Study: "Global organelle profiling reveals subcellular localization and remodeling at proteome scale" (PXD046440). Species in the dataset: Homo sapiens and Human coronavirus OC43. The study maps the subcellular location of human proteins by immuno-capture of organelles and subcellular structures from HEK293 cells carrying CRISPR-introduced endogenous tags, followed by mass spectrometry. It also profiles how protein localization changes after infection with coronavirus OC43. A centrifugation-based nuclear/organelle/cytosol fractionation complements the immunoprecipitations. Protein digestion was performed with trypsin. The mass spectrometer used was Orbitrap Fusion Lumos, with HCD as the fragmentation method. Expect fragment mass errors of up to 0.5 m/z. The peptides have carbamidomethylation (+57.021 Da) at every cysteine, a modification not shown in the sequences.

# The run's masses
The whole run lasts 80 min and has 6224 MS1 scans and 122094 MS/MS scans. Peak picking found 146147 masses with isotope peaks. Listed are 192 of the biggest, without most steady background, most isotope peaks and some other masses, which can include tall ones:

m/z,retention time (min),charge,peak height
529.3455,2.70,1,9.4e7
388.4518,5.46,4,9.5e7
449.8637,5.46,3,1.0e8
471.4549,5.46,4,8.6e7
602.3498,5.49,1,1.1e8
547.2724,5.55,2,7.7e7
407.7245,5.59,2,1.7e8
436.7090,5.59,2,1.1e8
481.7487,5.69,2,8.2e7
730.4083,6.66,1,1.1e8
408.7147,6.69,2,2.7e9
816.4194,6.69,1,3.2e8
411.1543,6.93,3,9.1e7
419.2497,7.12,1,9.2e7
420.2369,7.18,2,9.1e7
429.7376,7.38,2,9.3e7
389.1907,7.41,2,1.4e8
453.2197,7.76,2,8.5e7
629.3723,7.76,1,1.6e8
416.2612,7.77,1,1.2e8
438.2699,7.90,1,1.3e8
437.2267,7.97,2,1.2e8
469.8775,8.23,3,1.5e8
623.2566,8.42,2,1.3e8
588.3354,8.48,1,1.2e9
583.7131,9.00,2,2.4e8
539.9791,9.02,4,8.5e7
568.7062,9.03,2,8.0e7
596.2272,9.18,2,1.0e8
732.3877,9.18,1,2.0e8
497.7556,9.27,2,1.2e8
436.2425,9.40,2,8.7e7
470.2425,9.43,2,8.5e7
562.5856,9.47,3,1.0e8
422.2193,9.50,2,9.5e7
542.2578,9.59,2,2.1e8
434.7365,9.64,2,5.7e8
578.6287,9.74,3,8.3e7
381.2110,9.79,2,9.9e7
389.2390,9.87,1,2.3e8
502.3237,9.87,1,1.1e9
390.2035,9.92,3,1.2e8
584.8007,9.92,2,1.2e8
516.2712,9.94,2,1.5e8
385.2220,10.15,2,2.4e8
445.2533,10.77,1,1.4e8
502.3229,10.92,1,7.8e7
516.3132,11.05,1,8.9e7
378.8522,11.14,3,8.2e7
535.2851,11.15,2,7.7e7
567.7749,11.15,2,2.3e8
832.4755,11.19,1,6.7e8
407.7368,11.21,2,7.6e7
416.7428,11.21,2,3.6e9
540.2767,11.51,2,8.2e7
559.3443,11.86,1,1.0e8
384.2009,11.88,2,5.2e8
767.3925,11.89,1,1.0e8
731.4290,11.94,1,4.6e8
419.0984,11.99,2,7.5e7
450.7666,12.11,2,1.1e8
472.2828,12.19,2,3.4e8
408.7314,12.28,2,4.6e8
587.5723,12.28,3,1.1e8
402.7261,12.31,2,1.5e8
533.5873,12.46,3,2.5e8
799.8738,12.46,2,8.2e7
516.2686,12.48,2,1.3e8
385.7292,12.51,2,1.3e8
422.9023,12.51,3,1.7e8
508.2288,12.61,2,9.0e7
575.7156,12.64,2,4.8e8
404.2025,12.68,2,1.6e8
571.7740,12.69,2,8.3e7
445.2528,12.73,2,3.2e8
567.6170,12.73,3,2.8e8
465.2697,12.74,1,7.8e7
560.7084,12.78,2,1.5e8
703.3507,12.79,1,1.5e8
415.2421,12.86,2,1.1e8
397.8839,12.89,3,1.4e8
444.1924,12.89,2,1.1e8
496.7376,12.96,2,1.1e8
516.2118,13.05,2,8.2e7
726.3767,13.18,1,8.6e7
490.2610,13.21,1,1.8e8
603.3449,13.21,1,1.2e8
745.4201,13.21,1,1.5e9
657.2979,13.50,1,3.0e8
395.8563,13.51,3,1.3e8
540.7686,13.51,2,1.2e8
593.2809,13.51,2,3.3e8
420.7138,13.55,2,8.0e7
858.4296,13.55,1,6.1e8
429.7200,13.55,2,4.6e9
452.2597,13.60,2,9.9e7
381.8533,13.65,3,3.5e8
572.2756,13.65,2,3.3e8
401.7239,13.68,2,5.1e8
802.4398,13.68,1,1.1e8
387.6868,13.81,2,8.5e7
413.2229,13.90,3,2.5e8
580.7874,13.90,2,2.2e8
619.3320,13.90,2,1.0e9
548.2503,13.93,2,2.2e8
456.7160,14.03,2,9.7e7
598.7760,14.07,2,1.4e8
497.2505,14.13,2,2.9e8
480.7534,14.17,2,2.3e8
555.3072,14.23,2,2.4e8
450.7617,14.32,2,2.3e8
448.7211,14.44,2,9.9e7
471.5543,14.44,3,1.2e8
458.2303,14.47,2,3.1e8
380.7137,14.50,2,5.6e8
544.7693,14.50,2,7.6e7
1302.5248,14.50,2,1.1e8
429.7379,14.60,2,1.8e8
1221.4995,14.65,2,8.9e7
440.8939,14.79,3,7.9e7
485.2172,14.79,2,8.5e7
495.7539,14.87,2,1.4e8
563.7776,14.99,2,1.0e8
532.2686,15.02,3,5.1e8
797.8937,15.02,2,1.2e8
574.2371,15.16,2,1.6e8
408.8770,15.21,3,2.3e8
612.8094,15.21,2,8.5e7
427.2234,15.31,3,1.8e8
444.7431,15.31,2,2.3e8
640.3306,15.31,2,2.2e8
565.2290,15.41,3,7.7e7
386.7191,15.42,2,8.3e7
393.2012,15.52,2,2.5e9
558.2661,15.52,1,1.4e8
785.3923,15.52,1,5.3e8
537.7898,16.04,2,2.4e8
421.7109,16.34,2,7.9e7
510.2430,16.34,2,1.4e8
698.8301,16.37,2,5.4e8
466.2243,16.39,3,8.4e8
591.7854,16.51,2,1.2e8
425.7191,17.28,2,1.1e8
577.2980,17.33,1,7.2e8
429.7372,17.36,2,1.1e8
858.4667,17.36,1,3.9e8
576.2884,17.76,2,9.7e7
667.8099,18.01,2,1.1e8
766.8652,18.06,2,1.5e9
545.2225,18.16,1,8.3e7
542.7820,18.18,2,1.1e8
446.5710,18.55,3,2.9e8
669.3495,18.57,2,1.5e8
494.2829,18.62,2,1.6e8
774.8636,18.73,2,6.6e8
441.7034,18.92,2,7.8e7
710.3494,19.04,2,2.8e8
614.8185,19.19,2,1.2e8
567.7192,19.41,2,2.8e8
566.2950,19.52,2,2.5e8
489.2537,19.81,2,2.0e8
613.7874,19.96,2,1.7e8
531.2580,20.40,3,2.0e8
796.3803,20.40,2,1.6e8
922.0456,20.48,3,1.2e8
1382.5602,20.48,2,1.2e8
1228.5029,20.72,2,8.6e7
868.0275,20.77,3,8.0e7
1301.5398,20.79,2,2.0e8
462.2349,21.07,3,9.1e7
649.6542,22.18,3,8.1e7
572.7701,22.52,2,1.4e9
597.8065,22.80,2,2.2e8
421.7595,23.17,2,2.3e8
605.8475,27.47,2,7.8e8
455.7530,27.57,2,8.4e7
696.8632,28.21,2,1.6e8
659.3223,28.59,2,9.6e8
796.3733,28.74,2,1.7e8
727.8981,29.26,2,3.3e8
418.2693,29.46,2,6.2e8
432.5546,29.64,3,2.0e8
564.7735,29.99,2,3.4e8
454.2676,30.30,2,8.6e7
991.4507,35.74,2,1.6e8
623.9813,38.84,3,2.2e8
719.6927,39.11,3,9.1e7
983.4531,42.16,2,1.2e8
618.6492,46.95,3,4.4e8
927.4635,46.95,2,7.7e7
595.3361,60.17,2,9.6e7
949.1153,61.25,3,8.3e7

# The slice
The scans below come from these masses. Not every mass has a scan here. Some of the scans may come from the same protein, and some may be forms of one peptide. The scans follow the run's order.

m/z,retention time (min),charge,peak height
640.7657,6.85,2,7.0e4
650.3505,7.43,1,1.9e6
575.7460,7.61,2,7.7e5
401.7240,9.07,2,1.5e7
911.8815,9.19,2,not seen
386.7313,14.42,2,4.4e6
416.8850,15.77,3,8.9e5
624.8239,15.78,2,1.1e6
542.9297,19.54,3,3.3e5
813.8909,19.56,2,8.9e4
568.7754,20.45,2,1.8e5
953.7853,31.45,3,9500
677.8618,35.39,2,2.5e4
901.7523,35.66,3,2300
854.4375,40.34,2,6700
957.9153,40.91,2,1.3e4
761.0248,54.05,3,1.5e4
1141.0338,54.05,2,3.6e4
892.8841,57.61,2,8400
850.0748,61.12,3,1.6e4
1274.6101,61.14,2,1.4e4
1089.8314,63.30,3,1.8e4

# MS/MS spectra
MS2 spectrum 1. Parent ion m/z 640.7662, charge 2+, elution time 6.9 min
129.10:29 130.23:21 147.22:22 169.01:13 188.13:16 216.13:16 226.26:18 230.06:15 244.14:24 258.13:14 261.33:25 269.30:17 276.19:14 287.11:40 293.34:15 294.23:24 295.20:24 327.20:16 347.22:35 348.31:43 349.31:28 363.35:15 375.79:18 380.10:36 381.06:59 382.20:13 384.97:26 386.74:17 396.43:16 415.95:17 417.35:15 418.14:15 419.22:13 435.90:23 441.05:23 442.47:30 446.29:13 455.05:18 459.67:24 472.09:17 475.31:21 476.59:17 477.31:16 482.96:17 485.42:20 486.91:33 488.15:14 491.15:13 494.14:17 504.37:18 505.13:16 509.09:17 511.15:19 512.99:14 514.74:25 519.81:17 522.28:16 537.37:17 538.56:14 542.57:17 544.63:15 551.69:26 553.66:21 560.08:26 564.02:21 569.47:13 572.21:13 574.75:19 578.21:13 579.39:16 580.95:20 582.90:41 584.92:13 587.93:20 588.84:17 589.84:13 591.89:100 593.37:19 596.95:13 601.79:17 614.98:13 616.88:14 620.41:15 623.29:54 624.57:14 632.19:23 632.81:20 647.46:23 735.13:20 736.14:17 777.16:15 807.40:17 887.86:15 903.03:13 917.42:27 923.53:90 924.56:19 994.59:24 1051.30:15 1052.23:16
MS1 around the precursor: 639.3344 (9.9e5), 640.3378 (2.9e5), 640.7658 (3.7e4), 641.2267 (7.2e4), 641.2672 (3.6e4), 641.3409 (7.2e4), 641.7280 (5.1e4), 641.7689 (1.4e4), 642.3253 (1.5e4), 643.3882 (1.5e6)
Ion assignments: 147.22 (y1 +K) | 276.19 (y2 +E) | 347.22 (y3 +A) | 620.41 (y6 +DSA) | 923.53 (y9 +STD) | 994.59 (y10 +A) | 230.06 (b2 +DN) | 287.11 (b3 +G) | 917.42 (b10-NH3) | 924.56 (y9 iso1)
Candidate peptides:
* DNGASTDDSAAEK (very high)

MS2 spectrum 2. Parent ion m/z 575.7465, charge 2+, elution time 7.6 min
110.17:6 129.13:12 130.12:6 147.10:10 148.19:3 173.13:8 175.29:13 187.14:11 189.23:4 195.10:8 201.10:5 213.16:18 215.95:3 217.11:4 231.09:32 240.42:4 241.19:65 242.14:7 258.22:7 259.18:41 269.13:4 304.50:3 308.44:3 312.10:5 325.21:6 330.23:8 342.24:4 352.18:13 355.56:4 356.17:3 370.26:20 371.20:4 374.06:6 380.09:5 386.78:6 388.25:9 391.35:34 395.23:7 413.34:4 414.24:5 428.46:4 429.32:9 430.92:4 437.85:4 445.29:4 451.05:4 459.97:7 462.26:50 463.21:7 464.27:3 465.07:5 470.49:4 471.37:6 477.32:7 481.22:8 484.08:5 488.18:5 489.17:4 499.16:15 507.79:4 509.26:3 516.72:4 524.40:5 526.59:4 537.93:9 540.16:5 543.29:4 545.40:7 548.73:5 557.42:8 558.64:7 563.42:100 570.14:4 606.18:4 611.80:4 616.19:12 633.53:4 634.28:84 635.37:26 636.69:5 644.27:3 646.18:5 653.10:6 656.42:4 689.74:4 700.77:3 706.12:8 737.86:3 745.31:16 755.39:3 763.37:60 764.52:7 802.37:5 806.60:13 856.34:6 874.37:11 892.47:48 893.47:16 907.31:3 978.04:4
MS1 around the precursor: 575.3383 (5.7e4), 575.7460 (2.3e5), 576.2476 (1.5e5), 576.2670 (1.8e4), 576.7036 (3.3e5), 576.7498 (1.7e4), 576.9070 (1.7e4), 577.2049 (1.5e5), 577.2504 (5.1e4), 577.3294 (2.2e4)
Ion assignments: 175.29 (y1 +R) | 391.35 (y3 +SE) | 462.26 (y4 +A) | 563.42 (y5 +T) | 634.28 (y6 +A) | 763.37 (y7 +E) | 892.47 (y8 +E) | 259.18 (b2 +EE) | 388.25 (b3 +E) | 445.29 (y4-NH3) | 545.40 (y5-H2O) | 745.31 (y7-H2O) | 874.37 (y8-H2O) | 241.19 (b2-H2O) | 370.26 (b3-H2O) | 499.16 (b4-H2O) | 231.09 (a2) | 371.20 (b3-H2O iso1) | 463.21 (y4 iso1) | 635.37 (y6 iso1) | 764.52 (y7 iso1) | 893.47 (y8 iso1)
Candidate peptides:
* EEEEATASER (very high)

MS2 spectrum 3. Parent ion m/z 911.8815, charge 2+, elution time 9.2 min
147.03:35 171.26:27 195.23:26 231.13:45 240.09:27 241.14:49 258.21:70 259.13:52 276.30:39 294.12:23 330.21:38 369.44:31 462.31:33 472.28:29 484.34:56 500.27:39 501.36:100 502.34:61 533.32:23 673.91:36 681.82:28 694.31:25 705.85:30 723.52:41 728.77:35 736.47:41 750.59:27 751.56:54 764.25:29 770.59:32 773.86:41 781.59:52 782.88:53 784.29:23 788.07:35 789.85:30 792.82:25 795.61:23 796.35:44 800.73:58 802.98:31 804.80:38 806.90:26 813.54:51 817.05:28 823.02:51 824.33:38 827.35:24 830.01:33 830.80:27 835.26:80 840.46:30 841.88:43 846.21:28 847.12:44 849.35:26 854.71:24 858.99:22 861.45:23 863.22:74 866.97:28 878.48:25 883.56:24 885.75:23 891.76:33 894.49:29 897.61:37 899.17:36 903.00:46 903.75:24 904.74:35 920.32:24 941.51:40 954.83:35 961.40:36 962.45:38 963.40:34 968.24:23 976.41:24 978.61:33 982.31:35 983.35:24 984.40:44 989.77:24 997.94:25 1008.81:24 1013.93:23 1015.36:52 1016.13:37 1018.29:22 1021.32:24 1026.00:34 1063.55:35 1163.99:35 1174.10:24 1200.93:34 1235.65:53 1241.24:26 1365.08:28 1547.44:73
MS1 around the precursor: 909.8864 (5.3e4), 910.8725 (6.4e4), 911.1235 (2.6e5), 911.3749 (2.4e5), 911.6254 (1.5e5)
Ion assignments: 147.03 (y1 +K) | 462.31 (y4 +ADE) | 1063.55 (y9) | 1235.65 (y11 +TA) | 782.88 (y14^2+ +EEA) | 1547.44 (b14) | 231.13 (a2) | 847.12 (y7 or b8) | 976.41 (y8 or b9) | 903.00 (parent-H2O^2+)
Candidate peptides:
* EEEEATASERNDADEK (very high)

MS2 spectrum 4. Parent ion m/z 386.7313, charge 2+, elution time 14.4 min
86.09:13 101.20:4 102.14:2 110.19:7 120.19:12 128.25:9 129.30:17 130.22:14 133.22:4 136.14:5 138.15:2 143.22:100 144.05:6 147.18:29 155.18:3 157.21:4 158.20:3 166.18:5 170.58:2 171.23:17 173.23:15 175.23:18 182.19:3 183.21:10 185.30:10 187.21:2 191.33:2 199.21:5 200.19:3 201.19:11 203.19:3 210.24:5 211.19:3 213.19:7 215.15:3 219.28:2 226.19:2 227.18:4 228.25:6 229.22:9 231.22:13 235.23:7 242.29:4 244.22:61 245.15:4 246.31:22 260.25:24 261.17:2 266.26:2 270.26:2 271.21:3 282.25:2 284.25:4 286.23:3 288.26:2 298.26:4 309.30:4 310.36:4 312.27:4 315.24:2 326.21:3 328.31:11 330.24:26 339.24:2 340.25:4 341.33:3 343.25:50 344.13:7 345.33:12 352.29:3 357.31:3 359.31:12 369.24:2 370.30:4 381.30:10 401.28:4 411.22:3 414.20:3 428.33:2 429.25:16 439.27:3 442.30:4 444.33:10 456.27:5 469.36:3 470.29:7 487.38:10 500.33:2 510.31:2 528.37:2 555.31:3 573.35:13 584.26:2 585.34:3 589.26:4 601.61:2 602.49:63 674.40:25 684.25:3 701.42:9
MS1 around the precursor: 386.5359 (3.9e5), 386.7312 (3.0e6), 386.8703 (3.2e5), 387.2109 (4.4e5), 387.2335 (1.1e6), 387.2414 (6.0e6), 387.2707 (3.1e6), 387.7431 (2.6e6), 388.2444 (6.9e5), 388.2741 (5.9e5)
Ion assignments: 147.18 (y1 +K) | 260.25 (y2 +I) | 359.31 (y3 +V) | 487.38 (y4 +Q) | 244.22 (y4^2+) | 602.49 (y5 +D) | 701.42 (y6 +V) | 171.23 (b2 +AV) | 286.23 (b3 +D) | 414.20 (b4 +Q) | 585.34 (y5-NH3) | 143.22 (a2) | 86.09 (immonium L/I)
Candidate peptides:
* AVDQVIK (very high)

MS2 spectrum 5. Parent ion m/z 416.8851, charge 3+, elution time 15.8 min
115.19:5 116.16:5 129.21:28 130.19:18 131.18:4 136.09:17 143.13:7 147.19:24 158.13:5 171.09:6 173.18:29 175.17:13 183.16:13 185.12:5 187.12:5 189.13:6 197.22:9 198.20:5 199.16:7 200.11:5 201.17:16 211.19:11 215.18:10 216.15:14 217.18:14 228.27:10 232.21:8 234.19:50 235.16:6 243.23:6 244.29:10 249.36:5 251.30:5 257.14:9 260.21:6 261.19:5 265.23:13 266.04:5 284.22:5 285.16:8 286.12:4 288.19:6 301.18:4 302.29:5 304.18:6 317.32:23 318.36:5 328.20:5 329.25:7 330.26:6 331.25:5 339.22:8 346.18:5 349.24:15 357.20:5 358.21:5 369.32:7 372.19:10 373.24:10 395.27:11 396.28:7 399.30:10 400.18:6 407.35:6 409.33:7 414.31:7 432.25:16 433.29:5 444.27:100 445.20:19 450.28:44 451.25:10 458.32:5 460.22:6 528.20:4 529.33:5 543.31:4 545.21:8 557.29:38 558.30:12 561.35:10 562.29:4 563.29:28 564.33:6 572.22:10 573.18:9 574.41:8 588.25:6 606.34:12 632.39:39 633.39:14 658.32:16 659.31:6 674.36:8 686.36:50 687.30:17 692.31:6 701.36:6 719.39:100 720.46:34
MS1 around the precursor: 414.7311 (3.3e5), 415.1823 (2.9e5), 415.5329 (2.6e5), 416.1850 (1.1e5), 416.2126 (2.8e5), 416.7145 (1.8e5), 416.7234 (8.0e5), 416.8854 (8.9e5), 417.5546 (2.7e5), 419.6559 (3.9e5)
Ion assignments: 147.19 (y1 +K) | 234.19 (y2 +S) | 349.24 (y3 +D) | 175.17 (y3^2+) | 450.28 (y4 +T) | 563.29 (y5 +I) | 692.31 (y6 +E) | 228.27 (b2 +AR) | 329.25 (b3 +T) | 444.27 (b4 +D) | 557.29 (b5 +L) | 686.36 (b6 +E) | 216.15 (y2-H2O) | 432.25 (y4-H2O) | 211.19 (b2-NH3) | 445.20 (b4 iso1) | 451.25 (y4 iso1) | 558.30 (b5 iso1) | 564.33 (y5 iso1) | 687.30 (b6 iso1)
Candidate peptides:
* ARTDLEITDSK (very high)

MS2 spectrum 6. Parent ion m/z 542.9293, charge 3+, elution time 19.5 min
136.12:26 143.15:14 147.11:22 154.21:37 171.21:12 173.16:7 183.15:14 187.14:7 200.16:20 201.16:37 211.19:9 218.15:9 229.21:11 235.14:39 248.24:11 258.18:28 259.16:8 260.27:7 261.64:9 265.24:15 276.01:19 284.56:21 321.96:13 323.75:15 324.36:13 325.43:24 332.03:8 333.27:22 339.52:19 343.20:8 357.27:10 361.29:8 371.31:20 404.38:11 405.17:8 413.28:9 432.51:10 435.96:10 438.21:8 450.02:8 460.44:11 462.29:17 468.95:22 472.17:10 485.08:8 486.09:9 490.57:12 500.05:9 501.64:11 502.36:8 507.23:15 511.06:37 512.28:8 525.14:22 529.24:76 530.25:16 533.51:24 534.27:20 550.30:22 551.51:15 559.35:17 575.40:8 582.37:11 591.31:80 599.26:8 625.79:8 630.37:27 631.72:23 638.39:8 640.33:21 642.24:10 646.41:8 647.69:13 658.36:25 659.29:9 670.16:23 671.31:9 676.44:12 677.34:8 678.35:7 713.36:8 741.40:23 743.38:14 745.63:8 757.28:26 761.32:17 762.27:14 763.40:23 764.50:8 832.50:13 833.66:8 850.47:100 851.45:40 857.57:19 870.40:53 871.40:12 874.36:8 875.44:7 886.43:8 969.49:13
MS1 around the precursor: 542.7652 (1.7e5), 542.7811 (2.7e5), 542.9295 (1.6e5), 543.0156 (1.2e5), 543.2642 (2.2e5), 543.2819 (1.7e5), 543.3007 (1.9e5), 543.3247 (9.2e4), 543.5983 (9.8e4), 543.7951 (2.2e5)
Ion assignments: 147.11 (y1 +K) | 276.01 (y2 +E) | 333.27 (y3 +G) | 529.24 (y5 +PV) | 658.36 (y6 +E) | 757.28 (y7 +V) | 886.43 (y8 +E) | 713.36 (y13^2+) | 507.23 (b6) | 670.16 (b7 +Y) | 741.40 (b8 +A) | 371.31 (b8^2+) | 870.40 (b9 +E) | 969.49 (b10 +V) | 485.08 (b10^2+) | 676.44 (b14^2+) | 258.18 (y2-H2O) | 435.96 (b9^2+ or b5) | 136.12 (immonium Y) | 530.25 (y5 iso1) | 659.29 (y6 iso1) | 671.31 (b7 iso1) | 871.40 (b9 iso1)
Candidate peptides:
* GSGHPAYAEVEPVGEK (very high)

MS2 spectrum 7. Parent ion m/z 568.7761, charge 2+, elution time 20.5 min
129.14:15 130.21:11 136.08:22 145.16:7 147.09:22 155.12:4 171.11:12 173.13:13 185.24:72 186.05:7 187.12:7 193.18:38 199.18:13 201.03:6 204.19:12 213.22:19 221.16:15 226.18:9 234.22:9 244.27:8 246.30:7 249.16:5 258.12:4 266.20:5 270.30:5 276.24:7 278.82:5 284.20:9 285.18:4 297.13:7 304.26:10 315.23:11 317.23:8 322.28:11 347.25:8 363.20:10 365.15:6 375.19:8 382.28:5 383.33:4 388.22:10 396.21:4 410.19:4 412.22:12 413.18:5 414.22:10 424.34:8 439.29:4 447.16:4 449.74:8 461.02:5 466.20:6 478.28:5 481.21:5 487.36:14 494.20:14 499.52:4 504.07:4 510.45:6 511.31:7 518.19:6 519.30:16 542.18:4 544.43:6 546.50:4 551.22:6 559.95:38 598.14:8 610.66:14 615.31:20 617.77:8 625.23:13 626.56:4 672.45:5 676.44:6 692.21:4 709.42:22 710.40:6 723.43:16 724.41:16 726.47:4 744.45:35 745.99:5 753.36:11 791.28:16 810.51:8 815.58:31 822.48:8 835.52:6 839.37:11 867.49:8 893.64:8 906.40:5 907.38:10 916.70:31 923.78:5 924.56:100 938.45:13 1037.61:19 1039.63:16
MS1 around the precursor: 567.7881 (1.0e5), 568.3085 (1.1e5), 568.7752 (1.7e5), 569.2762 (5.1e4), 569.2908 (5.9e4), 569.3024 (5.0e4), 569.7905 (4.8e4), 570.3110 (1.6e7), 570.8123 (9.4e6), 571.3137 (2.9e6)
Ion assignments: 147.09 (y1 +K) | 276.24 (y2 +E) | 363.20 (y3 +S) | 494.20 (y4 +M) | 625.23 (y5 +M) | 753.36 (y6 +Q) | 867.49 (y7 +N) | 924.56 (y8 +G) | 1037.61 (y9 +L) | 519.30 (y9^2+) | 213.22 (b2 +VL) | 270.30 (b3 +G) | 129.14 (y1-H2O) | 258.12 (y2-H2O) | 906.40 (y8-H2O) | 907.38 (y8-NH3) | 185.24 (a2) | 559.95 (parent-H2O^2+)
Candidate peptides:
* VLGNQMMSEK (very high)

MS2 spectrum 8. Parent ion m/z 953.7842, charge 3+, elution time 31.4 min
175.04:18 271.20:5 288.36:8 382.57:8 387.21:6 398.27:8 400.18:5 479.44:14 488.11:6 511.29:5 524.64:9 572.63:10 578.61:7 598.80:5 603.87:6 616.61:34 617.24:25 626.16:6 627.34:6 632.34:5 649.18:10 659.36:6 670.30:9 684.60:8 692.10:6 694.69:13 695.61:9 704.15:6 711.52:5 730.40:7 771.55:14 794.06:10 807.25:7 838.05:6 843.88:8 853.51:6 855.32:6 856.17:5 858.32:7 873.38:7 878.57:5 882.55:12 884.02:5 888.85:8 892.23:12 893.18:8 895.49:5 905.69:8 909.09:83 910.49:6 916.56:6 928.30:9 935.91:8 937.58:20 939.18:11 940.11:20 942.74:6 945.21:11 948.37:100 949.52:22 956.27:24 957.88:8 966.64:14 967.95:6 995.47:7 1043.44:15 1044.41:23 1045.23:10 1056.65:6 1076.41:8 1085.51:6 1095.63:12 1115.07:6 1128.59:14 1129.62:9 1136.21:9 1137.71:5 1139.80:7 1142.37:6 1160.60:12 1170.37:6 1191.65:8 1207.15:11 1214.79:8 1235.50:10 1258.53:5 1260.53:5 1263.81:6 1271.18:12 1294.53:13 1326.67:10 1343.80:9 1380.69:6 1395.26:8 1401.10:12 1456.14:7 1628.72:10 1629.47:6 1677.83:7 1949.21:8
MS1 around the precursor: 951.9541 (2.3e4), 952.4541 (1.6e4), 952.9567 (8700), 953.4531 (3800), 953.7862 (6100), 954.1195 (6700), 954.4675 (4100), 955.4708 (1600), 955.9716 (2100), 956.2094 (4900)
Ion assignments: 175.04 (y1 +R) | 659.36 (y7) | 616.61 (y12^2+) | 909.09 (y17^2+) | 966.64 (y18^2+ +D) | 1095.63 (y20^2+ +EE) | 271.20 (b4^2+) | 670.30 (b5 +E) | 400.18 (b6^2+ +E) | 928.30 (b7 +E) | 1043.44 (b8 +D) | 578.61 (b9^2+ +L) | 1628.72 (b13) | 1207.15 (b20^2+) | 1235.50 (b21^2+ +G) | 884.02 (b14-H2O^2+)
Candidate peptides:
* RQQQEEEDLN[Deamidated]LEDRGEETVLGGGTR (moderate)

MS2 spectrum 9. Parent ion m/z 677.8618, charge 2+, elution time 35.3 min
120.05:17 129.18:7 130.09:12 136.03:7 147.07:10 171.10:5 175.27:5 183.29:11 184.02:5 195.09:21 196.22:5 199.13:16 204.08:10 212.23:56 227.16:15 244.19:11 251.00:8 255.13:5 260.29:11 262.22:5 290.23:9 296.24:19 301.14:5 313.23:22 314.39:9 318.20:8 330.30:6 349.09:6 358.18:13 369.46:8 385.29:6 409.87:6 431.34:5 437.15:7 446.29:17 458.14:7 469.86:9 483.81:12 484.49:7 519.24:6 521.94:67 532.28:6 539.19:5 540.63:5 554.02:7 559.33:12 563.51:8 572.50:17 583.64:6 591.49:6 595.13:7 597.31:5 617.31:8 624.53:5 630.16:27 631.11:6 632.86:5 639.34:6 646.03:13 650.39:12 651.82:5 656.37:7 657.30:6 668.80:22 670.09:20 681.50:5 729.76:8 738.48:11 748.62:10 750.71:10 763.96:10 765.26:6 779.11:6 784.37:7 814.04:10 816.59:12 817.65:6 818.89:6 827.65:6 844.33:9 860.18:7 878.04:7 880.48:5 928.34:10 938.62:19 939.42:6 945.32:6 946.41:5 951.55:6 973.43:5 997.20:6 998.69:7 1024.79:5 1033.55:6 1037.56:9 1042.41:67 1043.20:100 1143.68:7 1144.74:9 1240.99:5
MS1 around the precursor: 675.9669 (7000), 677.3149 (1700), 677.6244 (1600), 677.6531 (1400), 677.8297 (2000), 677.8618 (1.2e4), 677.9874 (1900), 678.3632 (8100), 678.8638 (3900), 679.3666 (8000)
Ion assignments: 147.07 (y1 +K) | 260.29 (y2 +L) | 446.29 (y4 +GE) | 559.33 (y5 +I) | 816.59 (y8 +SVA) | 1042.41 (y10 +PE) | 521.94 (y10^2+) | 1143.68 (y11 +T) | 572.50 (y11^2+) | 212.23 (b2 +NP) | 313.23 (b3 +T) | 539.19 (b5 +PE) | 129.18 (y1-H2O) | 130.09 (y1-NH3) | 195.09 (b2-NH3) | 296.24 (b3-NH3) | 184.02 (a2) | 668.80 (parent-H2O^2+) | 817.65 (y8 iso1)
Candidate peptides:
* NPTPESVAIGELK (very high)

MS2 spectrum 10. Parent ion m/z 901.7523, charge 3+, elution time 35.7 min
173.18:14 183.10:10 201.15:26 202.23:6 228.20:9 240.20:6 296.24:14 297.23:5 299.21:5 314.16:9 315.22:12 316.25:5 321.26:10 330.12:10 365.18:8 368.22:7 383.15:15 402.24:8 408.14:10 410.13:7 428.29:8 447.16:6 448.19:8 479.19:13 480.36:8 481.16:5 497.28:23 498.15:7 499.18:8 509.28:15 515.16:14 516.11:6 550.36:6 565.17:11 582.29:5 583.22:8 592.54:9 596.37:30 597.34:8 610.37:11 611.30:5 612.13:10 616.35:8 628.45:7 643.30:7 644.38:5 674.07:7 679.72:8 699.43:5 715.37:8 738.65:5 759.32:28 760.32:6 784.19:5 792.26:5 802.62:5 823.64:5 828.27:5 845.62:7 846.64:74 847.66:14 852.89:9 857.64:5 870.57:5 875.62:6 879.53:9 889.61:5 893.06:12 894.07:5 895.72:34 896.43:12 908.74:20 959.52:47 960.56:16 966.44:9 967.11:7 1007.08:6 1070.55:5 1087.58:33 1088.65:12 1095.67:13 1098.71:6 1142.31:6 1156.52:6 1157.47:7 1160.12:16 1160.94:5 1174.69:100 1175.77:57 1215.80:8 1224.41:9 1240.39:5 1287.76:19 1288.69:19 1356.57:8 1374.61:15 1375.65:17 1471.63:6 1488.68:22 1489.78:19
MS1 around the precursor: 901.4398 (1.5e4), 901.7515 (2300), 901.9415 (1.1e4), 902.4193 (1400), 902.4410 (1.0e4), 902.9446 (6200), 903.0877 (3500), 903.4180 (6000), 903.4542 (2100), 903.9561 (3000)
Ion assignments: 447.16 (y5) | 330.12 (y7^2+ +VL) | 889.61 (y9 +ET) | 616.35 (y12^2+ +RGE) | 674.07 (y13^2+ +D) | 738.65 (y14^2+ +E) | 852.89 (y16^2+ +N[Deamidated]L) | 966.44 (y18^2+ +DL) | 1095.67 (y20^2+ +EE) | 1160.12 (y21^2+ +E) | 1224.41 (y22^2+ +Q) | 643.30 (b5) | 1157.47 (b20^2+) | 315.22 (y3-H2O) | 240.20 (b2-NH3) | 368.22 (b3-NH3) | 497.28 (b4-NH3) | 895.72 (parent-H2O^3+) | 498.15 (b4-NH3 iso1)
Candidate peptides:
* QQQEEEDLN[Deamidated]LEDRGEETVLGGGTR (low)
* Q[Deamidated]QQEEEDLNLEDRGEETVLGGGTR (very low)
* QQQ[Deamidated]EEEDLNLEDRGEETVLGGGTR (very low)
* QQ[Deamidated]QEEEDLNLEDRGEETVLGGGTR (very low)
Localization is not certain.

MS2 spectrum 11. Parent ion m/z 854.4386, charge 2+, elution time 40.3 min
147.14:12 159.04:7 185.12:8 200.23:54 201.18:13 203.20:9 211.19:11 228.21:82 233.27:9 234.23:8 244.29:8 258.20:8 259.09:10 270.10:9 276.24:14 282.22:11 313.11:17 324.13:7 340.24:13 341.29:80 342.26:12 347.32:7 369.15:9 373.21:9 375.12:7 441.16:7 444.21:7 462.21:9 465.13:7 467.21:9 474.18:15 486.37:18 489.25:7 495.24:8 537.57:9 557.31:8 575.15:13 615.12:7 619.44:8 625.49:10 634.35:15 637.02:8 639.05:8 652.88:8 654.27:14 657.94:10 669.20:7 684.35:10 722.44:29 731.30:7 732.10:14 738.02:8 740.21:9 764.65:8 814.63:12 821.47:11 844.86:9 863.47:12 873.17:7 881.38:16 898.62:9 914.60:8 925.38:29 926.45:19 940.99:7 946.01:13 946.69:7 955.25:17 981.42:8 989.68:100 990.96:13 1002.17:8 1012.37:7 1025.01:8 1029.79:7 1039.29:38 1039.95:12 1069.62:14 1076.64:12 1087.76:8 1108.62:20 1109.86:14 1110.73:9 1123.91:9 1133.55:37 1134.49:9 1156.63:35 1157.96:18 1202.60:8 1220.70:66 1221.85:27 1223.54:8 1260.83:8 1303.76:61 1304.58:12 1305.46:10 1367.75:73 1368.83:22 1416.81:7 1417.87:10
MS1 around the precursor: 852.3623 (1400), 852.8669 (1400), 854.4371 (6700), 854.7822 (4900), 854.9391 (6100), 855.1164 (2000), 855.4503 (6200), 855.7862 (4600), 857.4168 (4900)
Ion assignments: 276.24 (y2 +TR) | 373.21 (y3 +P) | 722.44 (y6 +TM[Oxidation]T) | 821.47 (y7 +V) | 989.68 (y9 +PA) | 1076.64 (y10 +S) | 1133.55 (y11 +G) | 1220.70 (y12 +S) | 1367.75 (y13 +F) | 228.21 (b2 +NL) | 341.29 (b3 +L) | 1087.76 (b11) | 258.20 (y2-H2O) | 211.19 (b2-NH3) | 324.13 (b3-NH3) | 557.31 (b5-H2O) | 1069.62 (b11-H2O) | 200.23 (a2) | 1134.49 (y11 iso1) | 1221.85 (y12 iso1) | 1368.83 (y13 iso1)
Candidate peptides:
* NLLFSGSPAVTM[Oxidation]TPTR (very high)

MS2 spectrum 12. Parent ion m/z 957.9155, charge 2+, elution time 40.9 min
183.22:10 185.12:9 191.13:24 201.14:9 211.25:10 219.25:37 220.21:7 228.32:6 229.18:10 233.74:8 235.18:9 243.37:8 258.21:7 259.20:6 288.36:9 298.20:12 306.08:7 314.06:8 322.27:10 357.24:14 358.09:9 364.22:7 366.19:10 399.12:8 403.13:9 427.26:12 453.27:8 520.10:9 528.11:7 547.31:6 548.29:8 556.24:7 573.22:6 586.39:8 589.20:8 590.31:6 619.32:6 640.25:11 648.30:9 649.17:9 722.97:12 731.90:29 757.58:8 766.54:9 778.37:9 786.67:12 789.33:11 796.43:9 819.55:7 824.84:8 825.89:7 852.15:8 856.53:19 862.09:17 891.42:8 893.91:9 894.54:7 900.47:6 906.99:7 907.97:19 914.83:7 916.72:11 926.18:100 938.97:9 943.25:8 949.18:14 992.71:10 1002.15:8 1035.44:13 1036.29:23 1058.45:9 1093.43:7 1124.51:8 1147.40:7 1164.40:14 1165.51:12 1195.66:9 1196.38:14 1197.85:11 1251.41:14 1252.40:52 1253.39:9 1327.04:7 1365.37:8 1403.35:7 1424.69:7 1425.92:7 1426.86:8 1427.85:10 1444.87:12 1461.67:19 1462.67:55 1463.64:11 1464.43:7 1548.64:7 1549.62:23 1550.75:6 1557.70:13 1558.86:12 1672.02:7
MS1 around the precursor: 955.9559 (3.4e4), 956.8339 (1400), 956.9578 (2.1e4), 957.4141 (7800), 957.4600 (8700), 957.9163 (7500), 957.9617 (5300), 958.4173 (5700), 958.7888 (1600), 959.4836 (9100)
Ion assignments: 520.10 (y4) | 649.17 (y5 +E) | 778.37 (y6 +E) | 1036.29 (y8 +EE) | 1252.40 (y10 +SE) | 1365.37 (y11 +L) | 1462.67 (y12 +P) | 731.90 (y12^2+) | 1549.62 (y13 +S) | 219.25 (b2 +FA) | 366.19 (b3 +F) | 453.27 (b4 +S) | 258.21 (y2-H2O) | 1147.40 (y9-H2O) | 201.14 (b2-H2O) | 191.13 (a2) | 949.18 (parent-H2O^2+) | 1253.39 (y10 iso1) | 1463.64 (y12 iso1) | 1550.75 (y13 iso1)
Candidate peptides:
* FAFSPLSEEEEEDEQ[Deamidated]K (very high)

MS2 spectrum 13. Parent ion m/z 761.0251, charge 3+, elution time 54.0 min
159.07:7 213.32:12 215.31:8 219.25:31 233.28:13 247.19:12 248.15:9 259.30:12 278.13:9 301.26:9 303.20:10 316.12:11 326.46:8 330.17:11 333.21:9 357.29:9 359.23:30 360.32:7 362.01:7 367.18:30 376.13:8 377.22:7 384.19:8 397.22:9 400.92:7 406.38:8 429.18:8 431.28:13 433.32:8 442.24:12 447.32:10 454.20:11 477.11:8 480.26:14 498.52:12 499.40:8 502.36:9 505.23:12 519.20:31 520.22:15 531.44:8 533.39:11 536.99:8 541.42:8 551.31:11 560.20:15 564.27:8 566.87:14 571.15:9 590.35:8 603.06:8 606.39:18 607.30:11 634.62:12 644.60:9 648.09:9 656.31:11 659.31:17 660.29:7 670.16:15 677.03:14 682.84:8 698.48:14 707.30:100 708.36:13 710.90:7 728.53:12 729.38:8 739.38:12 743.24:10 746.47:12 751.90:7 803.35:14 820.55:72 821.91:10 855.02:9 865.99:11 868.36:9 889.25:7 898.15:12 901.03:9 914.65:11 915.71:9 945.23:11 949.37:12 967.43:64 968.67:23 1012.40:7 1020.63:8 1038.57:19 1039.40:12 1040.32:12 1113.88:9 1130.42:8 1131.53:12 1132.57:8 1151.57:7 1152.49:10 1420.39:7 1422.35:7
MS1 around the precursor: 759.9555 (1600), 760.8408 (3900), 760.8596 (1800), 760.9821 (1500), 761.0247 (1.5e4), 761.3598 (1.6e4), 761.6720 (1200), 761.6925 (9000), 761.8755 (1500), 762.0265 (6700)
Ion assignments: 359.23 (y3 +PDK) | 519.20 (y4 +C) | 606.39 (y5 +S) | 707.30 (y6 +T) | 820.55 (y7 +L) | 967.43 (y8 +F) | 1038.57 (y9 +A) | 1151.57 (y10 +L) | 710.90 (y13^2+ +GPD) | 889.25 (y17^2+) | 247.19 (b2 +VF) | 376.13 (b3 +E) | 505.23 (b4 +E) | 1130.42 (b11) | 1020.63 (y9-H2O) | 659.31 (b6-H2O) | 746.47 (b7-H2O) | 219.25 (a2) | 803.35 (y7-NH3 or y15^2+) | 360.32 (y3 iso1) | 660.29 (b6-H2O iso1) | 708.36 (y6 iso1) | 1039.40 (y9 iso1)
Candidate peptides:
* VFEEATSPGPDLAFLTSCPDK (very high)

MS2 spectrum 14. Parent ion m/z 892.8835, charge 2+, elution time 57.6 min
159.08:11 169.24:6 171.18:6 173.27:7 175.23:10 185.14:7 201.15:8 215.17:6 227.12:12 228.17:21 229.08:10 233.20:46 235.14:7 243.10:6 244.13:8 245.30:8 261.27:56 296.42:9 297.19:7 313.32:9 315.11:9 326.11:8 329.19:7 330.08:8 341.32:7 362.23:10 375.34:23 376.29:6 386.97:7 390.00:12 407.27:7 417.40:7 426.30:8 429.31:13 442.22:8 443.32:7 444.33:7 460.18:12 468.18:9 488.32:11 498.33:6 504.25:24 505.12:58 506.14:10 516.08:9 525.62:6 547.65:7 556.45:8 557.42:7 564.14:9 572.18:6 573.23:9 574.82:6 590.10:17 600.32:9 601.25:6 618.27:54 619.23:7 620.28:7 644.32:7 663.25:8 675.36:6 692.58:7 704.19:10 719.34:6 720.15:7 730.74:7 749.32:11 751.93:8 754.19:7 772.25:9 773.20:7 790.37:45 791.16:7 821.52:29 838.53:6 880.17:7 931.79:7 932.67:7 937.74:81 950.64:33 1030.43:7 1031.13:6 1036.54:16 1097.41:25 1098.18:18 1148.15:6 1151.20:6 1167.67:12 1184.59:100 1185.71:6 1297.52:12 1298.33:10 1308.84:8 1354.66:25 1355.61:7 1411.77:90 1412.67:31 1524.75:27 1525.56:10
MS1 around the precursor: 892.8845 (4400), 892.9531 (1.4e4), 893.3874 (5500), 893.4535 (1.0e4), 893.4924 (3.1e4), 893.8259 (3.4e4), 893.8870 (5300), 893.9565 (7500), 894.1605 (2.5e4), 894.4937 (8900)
Ion assignments: 362.23 (y3 +SQK) | 790.37 (y7) | 1036.54 (y9 +VF) | 1167.67 (y10 +M) | 227.12 (b2 +[Gln->pyro-Glu]-QD) | 505.12 (b4 +YD) | 618.27 (b5 +L) | 749.32 (b6 +M) | 675.36 (y6-H2O) | 600.32 (b5-H2O) | 460.18 (y4-NH3 or y8-H2O^2+) | 506.14 (b4 iso1) | 619.23 (b5 iso1)
Candidate peptides:
* [Gln->pyro-Glu]-QDYDLMVFPESDSQK (very high)

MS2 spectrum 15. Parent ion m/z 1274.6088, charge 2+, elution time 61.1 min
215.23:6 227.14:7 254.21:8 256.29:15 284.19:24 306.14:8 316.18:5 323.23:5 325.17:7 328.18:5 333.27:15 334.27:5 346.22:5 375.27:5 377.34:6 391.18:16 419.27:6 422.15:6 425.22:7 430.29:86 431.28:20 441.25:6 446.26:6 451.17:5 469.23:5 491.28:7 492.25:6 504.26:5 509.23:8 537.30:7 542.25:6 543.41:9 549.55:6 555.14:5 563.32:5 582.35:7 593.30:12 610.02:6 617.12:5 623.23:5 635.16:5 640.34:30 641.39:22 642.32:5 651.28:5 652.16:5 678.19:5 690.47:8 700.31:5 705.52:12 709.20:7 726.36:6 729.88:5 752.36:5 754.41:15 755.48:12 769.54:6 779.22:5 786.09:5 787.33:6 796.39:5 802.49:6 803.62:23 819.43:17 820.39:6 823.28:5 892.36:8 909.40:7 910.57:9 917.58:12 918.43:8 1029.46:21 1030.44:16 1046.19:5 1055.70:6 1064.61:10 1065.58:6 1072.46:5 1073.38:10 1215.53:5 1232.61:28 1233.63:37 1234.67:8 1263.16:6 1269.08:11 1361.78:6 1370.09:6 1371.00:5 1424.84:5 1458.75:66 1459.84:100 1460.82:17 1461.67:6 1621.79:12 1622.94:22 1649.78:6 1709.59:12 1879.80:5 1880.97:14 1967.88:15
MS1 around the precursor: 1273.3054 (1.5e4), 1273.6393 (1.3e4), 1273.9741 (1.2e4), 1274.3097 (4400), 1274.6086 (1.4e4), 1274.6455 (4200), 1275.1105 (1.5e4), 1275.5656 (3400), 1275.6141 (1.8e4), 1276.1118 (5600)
Ion assignments: 333.27 (y2 +WK) | 430.29 (y3 +P) | 543.41 (y4 +I) | 640.34 (y5 +P) | 754.41 (y6 +N) | 917.58 (y7 +Y) | 1064.61 (y8 +F) | 1232.61 (y10 +PA) | 1361.78 (y11 +E) | 1458.75 (y12 +P) | 729.88 (y12^2+) | 1621.79 (y13 +Y) | 215.23 (b2 +LT) | 419.27 (b4 +GF) | 582.35 (b5 +Y) | 726.36 (b7 +SG) | 316.18 (y2-NH3) | 1215.53 (y10-NH3) | 254.21 (b3-H2O) | 651.28 (b6-H2O) | 823.28 (b8-NH3) | 909.40 (b9-H2O) | 1072.46 (b10-H2O) | 1073.38 (b10-NH3) | 391.18 (a4) | 431.28 (y3 iso1) | 918.43 (y7 iso1)
Candidate peptides:
* LTGFYSGNSYPEPAFYNPIPWK (very high)

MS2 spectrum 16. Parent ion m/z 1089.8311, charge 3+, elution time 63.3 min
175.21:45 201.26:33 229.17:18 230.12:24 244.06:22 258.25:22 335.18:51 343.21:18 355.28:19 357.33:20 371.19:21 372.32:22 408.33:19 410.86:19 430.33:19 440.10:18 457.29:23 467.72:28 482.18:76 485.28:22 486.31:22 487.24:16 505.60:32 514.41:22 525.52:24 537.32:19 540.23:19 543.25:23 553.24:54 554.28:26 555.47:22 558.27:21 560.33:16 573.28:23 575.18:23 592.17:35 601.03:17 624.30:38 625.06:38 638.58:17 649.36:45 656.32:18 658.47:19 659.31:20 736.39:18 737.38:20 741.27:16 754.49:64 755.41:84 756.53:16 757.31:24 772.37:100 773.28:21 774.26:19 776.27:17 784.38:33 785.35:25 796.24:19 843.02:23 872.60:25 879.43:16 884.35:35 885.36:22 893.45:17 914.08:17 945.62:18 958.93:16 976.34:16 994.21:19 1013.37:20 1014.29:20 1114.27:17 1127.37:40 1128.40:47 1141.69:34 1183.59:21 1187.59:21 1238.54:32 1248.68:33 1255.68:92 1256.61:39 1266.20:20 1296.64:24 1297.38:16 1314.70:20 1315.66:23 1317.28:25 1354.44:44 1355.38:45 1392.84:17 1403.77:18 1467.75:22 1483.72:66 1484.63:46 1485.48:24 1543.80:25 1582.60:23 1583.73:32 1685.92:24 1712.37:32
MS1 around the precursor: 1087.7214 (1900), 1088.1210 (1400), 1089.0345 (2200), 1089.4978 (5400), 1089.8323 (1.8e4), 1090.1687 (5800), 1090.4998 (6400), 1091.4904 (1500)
Ion assignments: 175.21 (y1 +R) | 335.18 (y2 +C) | 482.18 (y3 +F) | 553.24 (y4 +A) | 624.30 (y5 +A) | 755.41 (y6 +M) | 884.35 (y7 +E) | 1013.37 (y8 +E) | 1128.40 (y9 +N[Deamidated]) | 1484.63 (y12 +EVQ) | 1583.73 (y13 +V) | 1248.68 (y22^2+) | 485.28 (b5) | 659.31 (b7 +SS) | 772.37 (b8 +L) | 1314.70 (b14) | 843.02 (b17^2+ +LQE) | 737.38 (y6-H2O) | 1238.54 (y10-H2O) | 1183.59 (b23-H2O^2+ or b13-H2O) | 756.53 (y6 iso1) | 773.28 (b8 iso1) | 885.36 (y7 iso1) | 1485.48 (y12 iso1)
Candidate peptides:
* DPNGTSSLPTGSSLLQEVEVQN[Deamidated]EEMAAFCR (very low)
* DPNGTSSLPTGSSLLQEVEVQ[Deamidated]NEEMAAFCR (very low)
* DPNGTSSLPTGSSLLQEVEVQNEEMAAFCR as its M+1 isotope (very low)
* DPNGTSSLPTGSSLLQ[Deamidated]EVEVQNEEMAAFCR (very low)

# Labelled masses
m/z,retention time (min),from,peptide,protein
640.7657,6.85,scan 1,DNGASTDDSAAEK,PLXDC2
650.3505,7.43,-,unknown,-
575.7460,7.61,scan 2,EEEEATASER,GPATCH4
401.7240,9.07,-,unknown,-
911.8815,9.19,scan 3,EEEEATASERNDADEK,GPATCH4
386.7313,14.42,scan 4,AVDQVIK,PIK3C2A
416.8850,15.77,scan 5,ARTDLEITDSK,PIK3C2A
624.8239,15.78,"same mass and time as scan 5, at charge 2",ARTDLEITDSK,PIK3C2A
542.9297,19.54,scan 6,GSGHPAYAEVEPVGEK,PLXDC2
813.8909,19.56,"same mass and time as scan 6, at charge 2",GSGHPAYAEVEPVGEK,PLXDC2
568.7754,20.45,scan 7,VLGNQMMSEK,ARHGAP19
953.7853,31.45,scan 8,RQQQEEEDLN[Deamidated]LEDRGEETVLGGGTR (uncertain),"GPATCH4, if the peptide is right"
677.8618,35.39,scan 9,NPTPESVAIGELK,ARHGAP19
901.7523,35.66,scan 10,QQQEEEDLN[Deamidated]LEDRGEETVLGGGTR (only a guess),"GPATCH4, if the peptide is right"
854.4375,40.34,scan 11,NLLFSGSPAVTM[Oxidation]TPTR,ARHGAP19
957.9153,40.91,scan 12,FAFSPLSEEEEEDEQ[Deamidated]K,TMEM87A
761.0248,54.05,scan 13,VFEEATSPGPDLAFLTSCPDK,FAM117A
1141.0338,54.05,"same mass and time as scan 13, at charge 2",VFEEATSPGPDLAFLTSCPDK,FAM117A
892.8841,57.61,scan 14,[Gln->pyro-Glu]-QDYDLMVFPESDSQK,PIK3C2A
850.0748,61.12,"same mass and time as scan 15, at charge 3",LTGFYSGNSYPEPAFYNPIPWK,CCDC34
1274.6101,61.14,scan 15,LTGFYSGNSYPEPAFYNPIPWK,CCDC34
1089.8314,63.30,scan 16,DPNGTSSLPTGSSLLQEVEVQN[Deamidated]EEMAAFCR (only a guess),"PIK3C2A, if the peptide is right"

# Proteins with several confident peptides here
- Scans 1 and 6: 2 peptides of Plexin domain-containing protein 2 (PLXDC2, Q6UX71). These scans cover residues 435-447 and 505-520 of its 529 residues.
- Scans 2 and 3: 2 peptides of G patch domain-containing protein 4 (GPATCH4, Q5T3I0). These scans cover residues 213-228 of its 446 residues. Scans 8 and 10 may belong here too.
- Scans 4, 5 and 14: 3 peptides of Phosphatidylinositol 4-phosphate 3-kinase C2 domain-containing subunit alpha (PIK3C2A, O00443). These scans cover residues 71-85, 242-252 and 573-579 of its 1686 residues. Scan 16 may belong here too.
- Scans 7, 9 and 11: 3 peptides of Rho GTPase-activating protein 19 (ARHGAP19, Q14CB8). These scans cover residues 431-440, 444-456 and 464-479 of its 494 residues.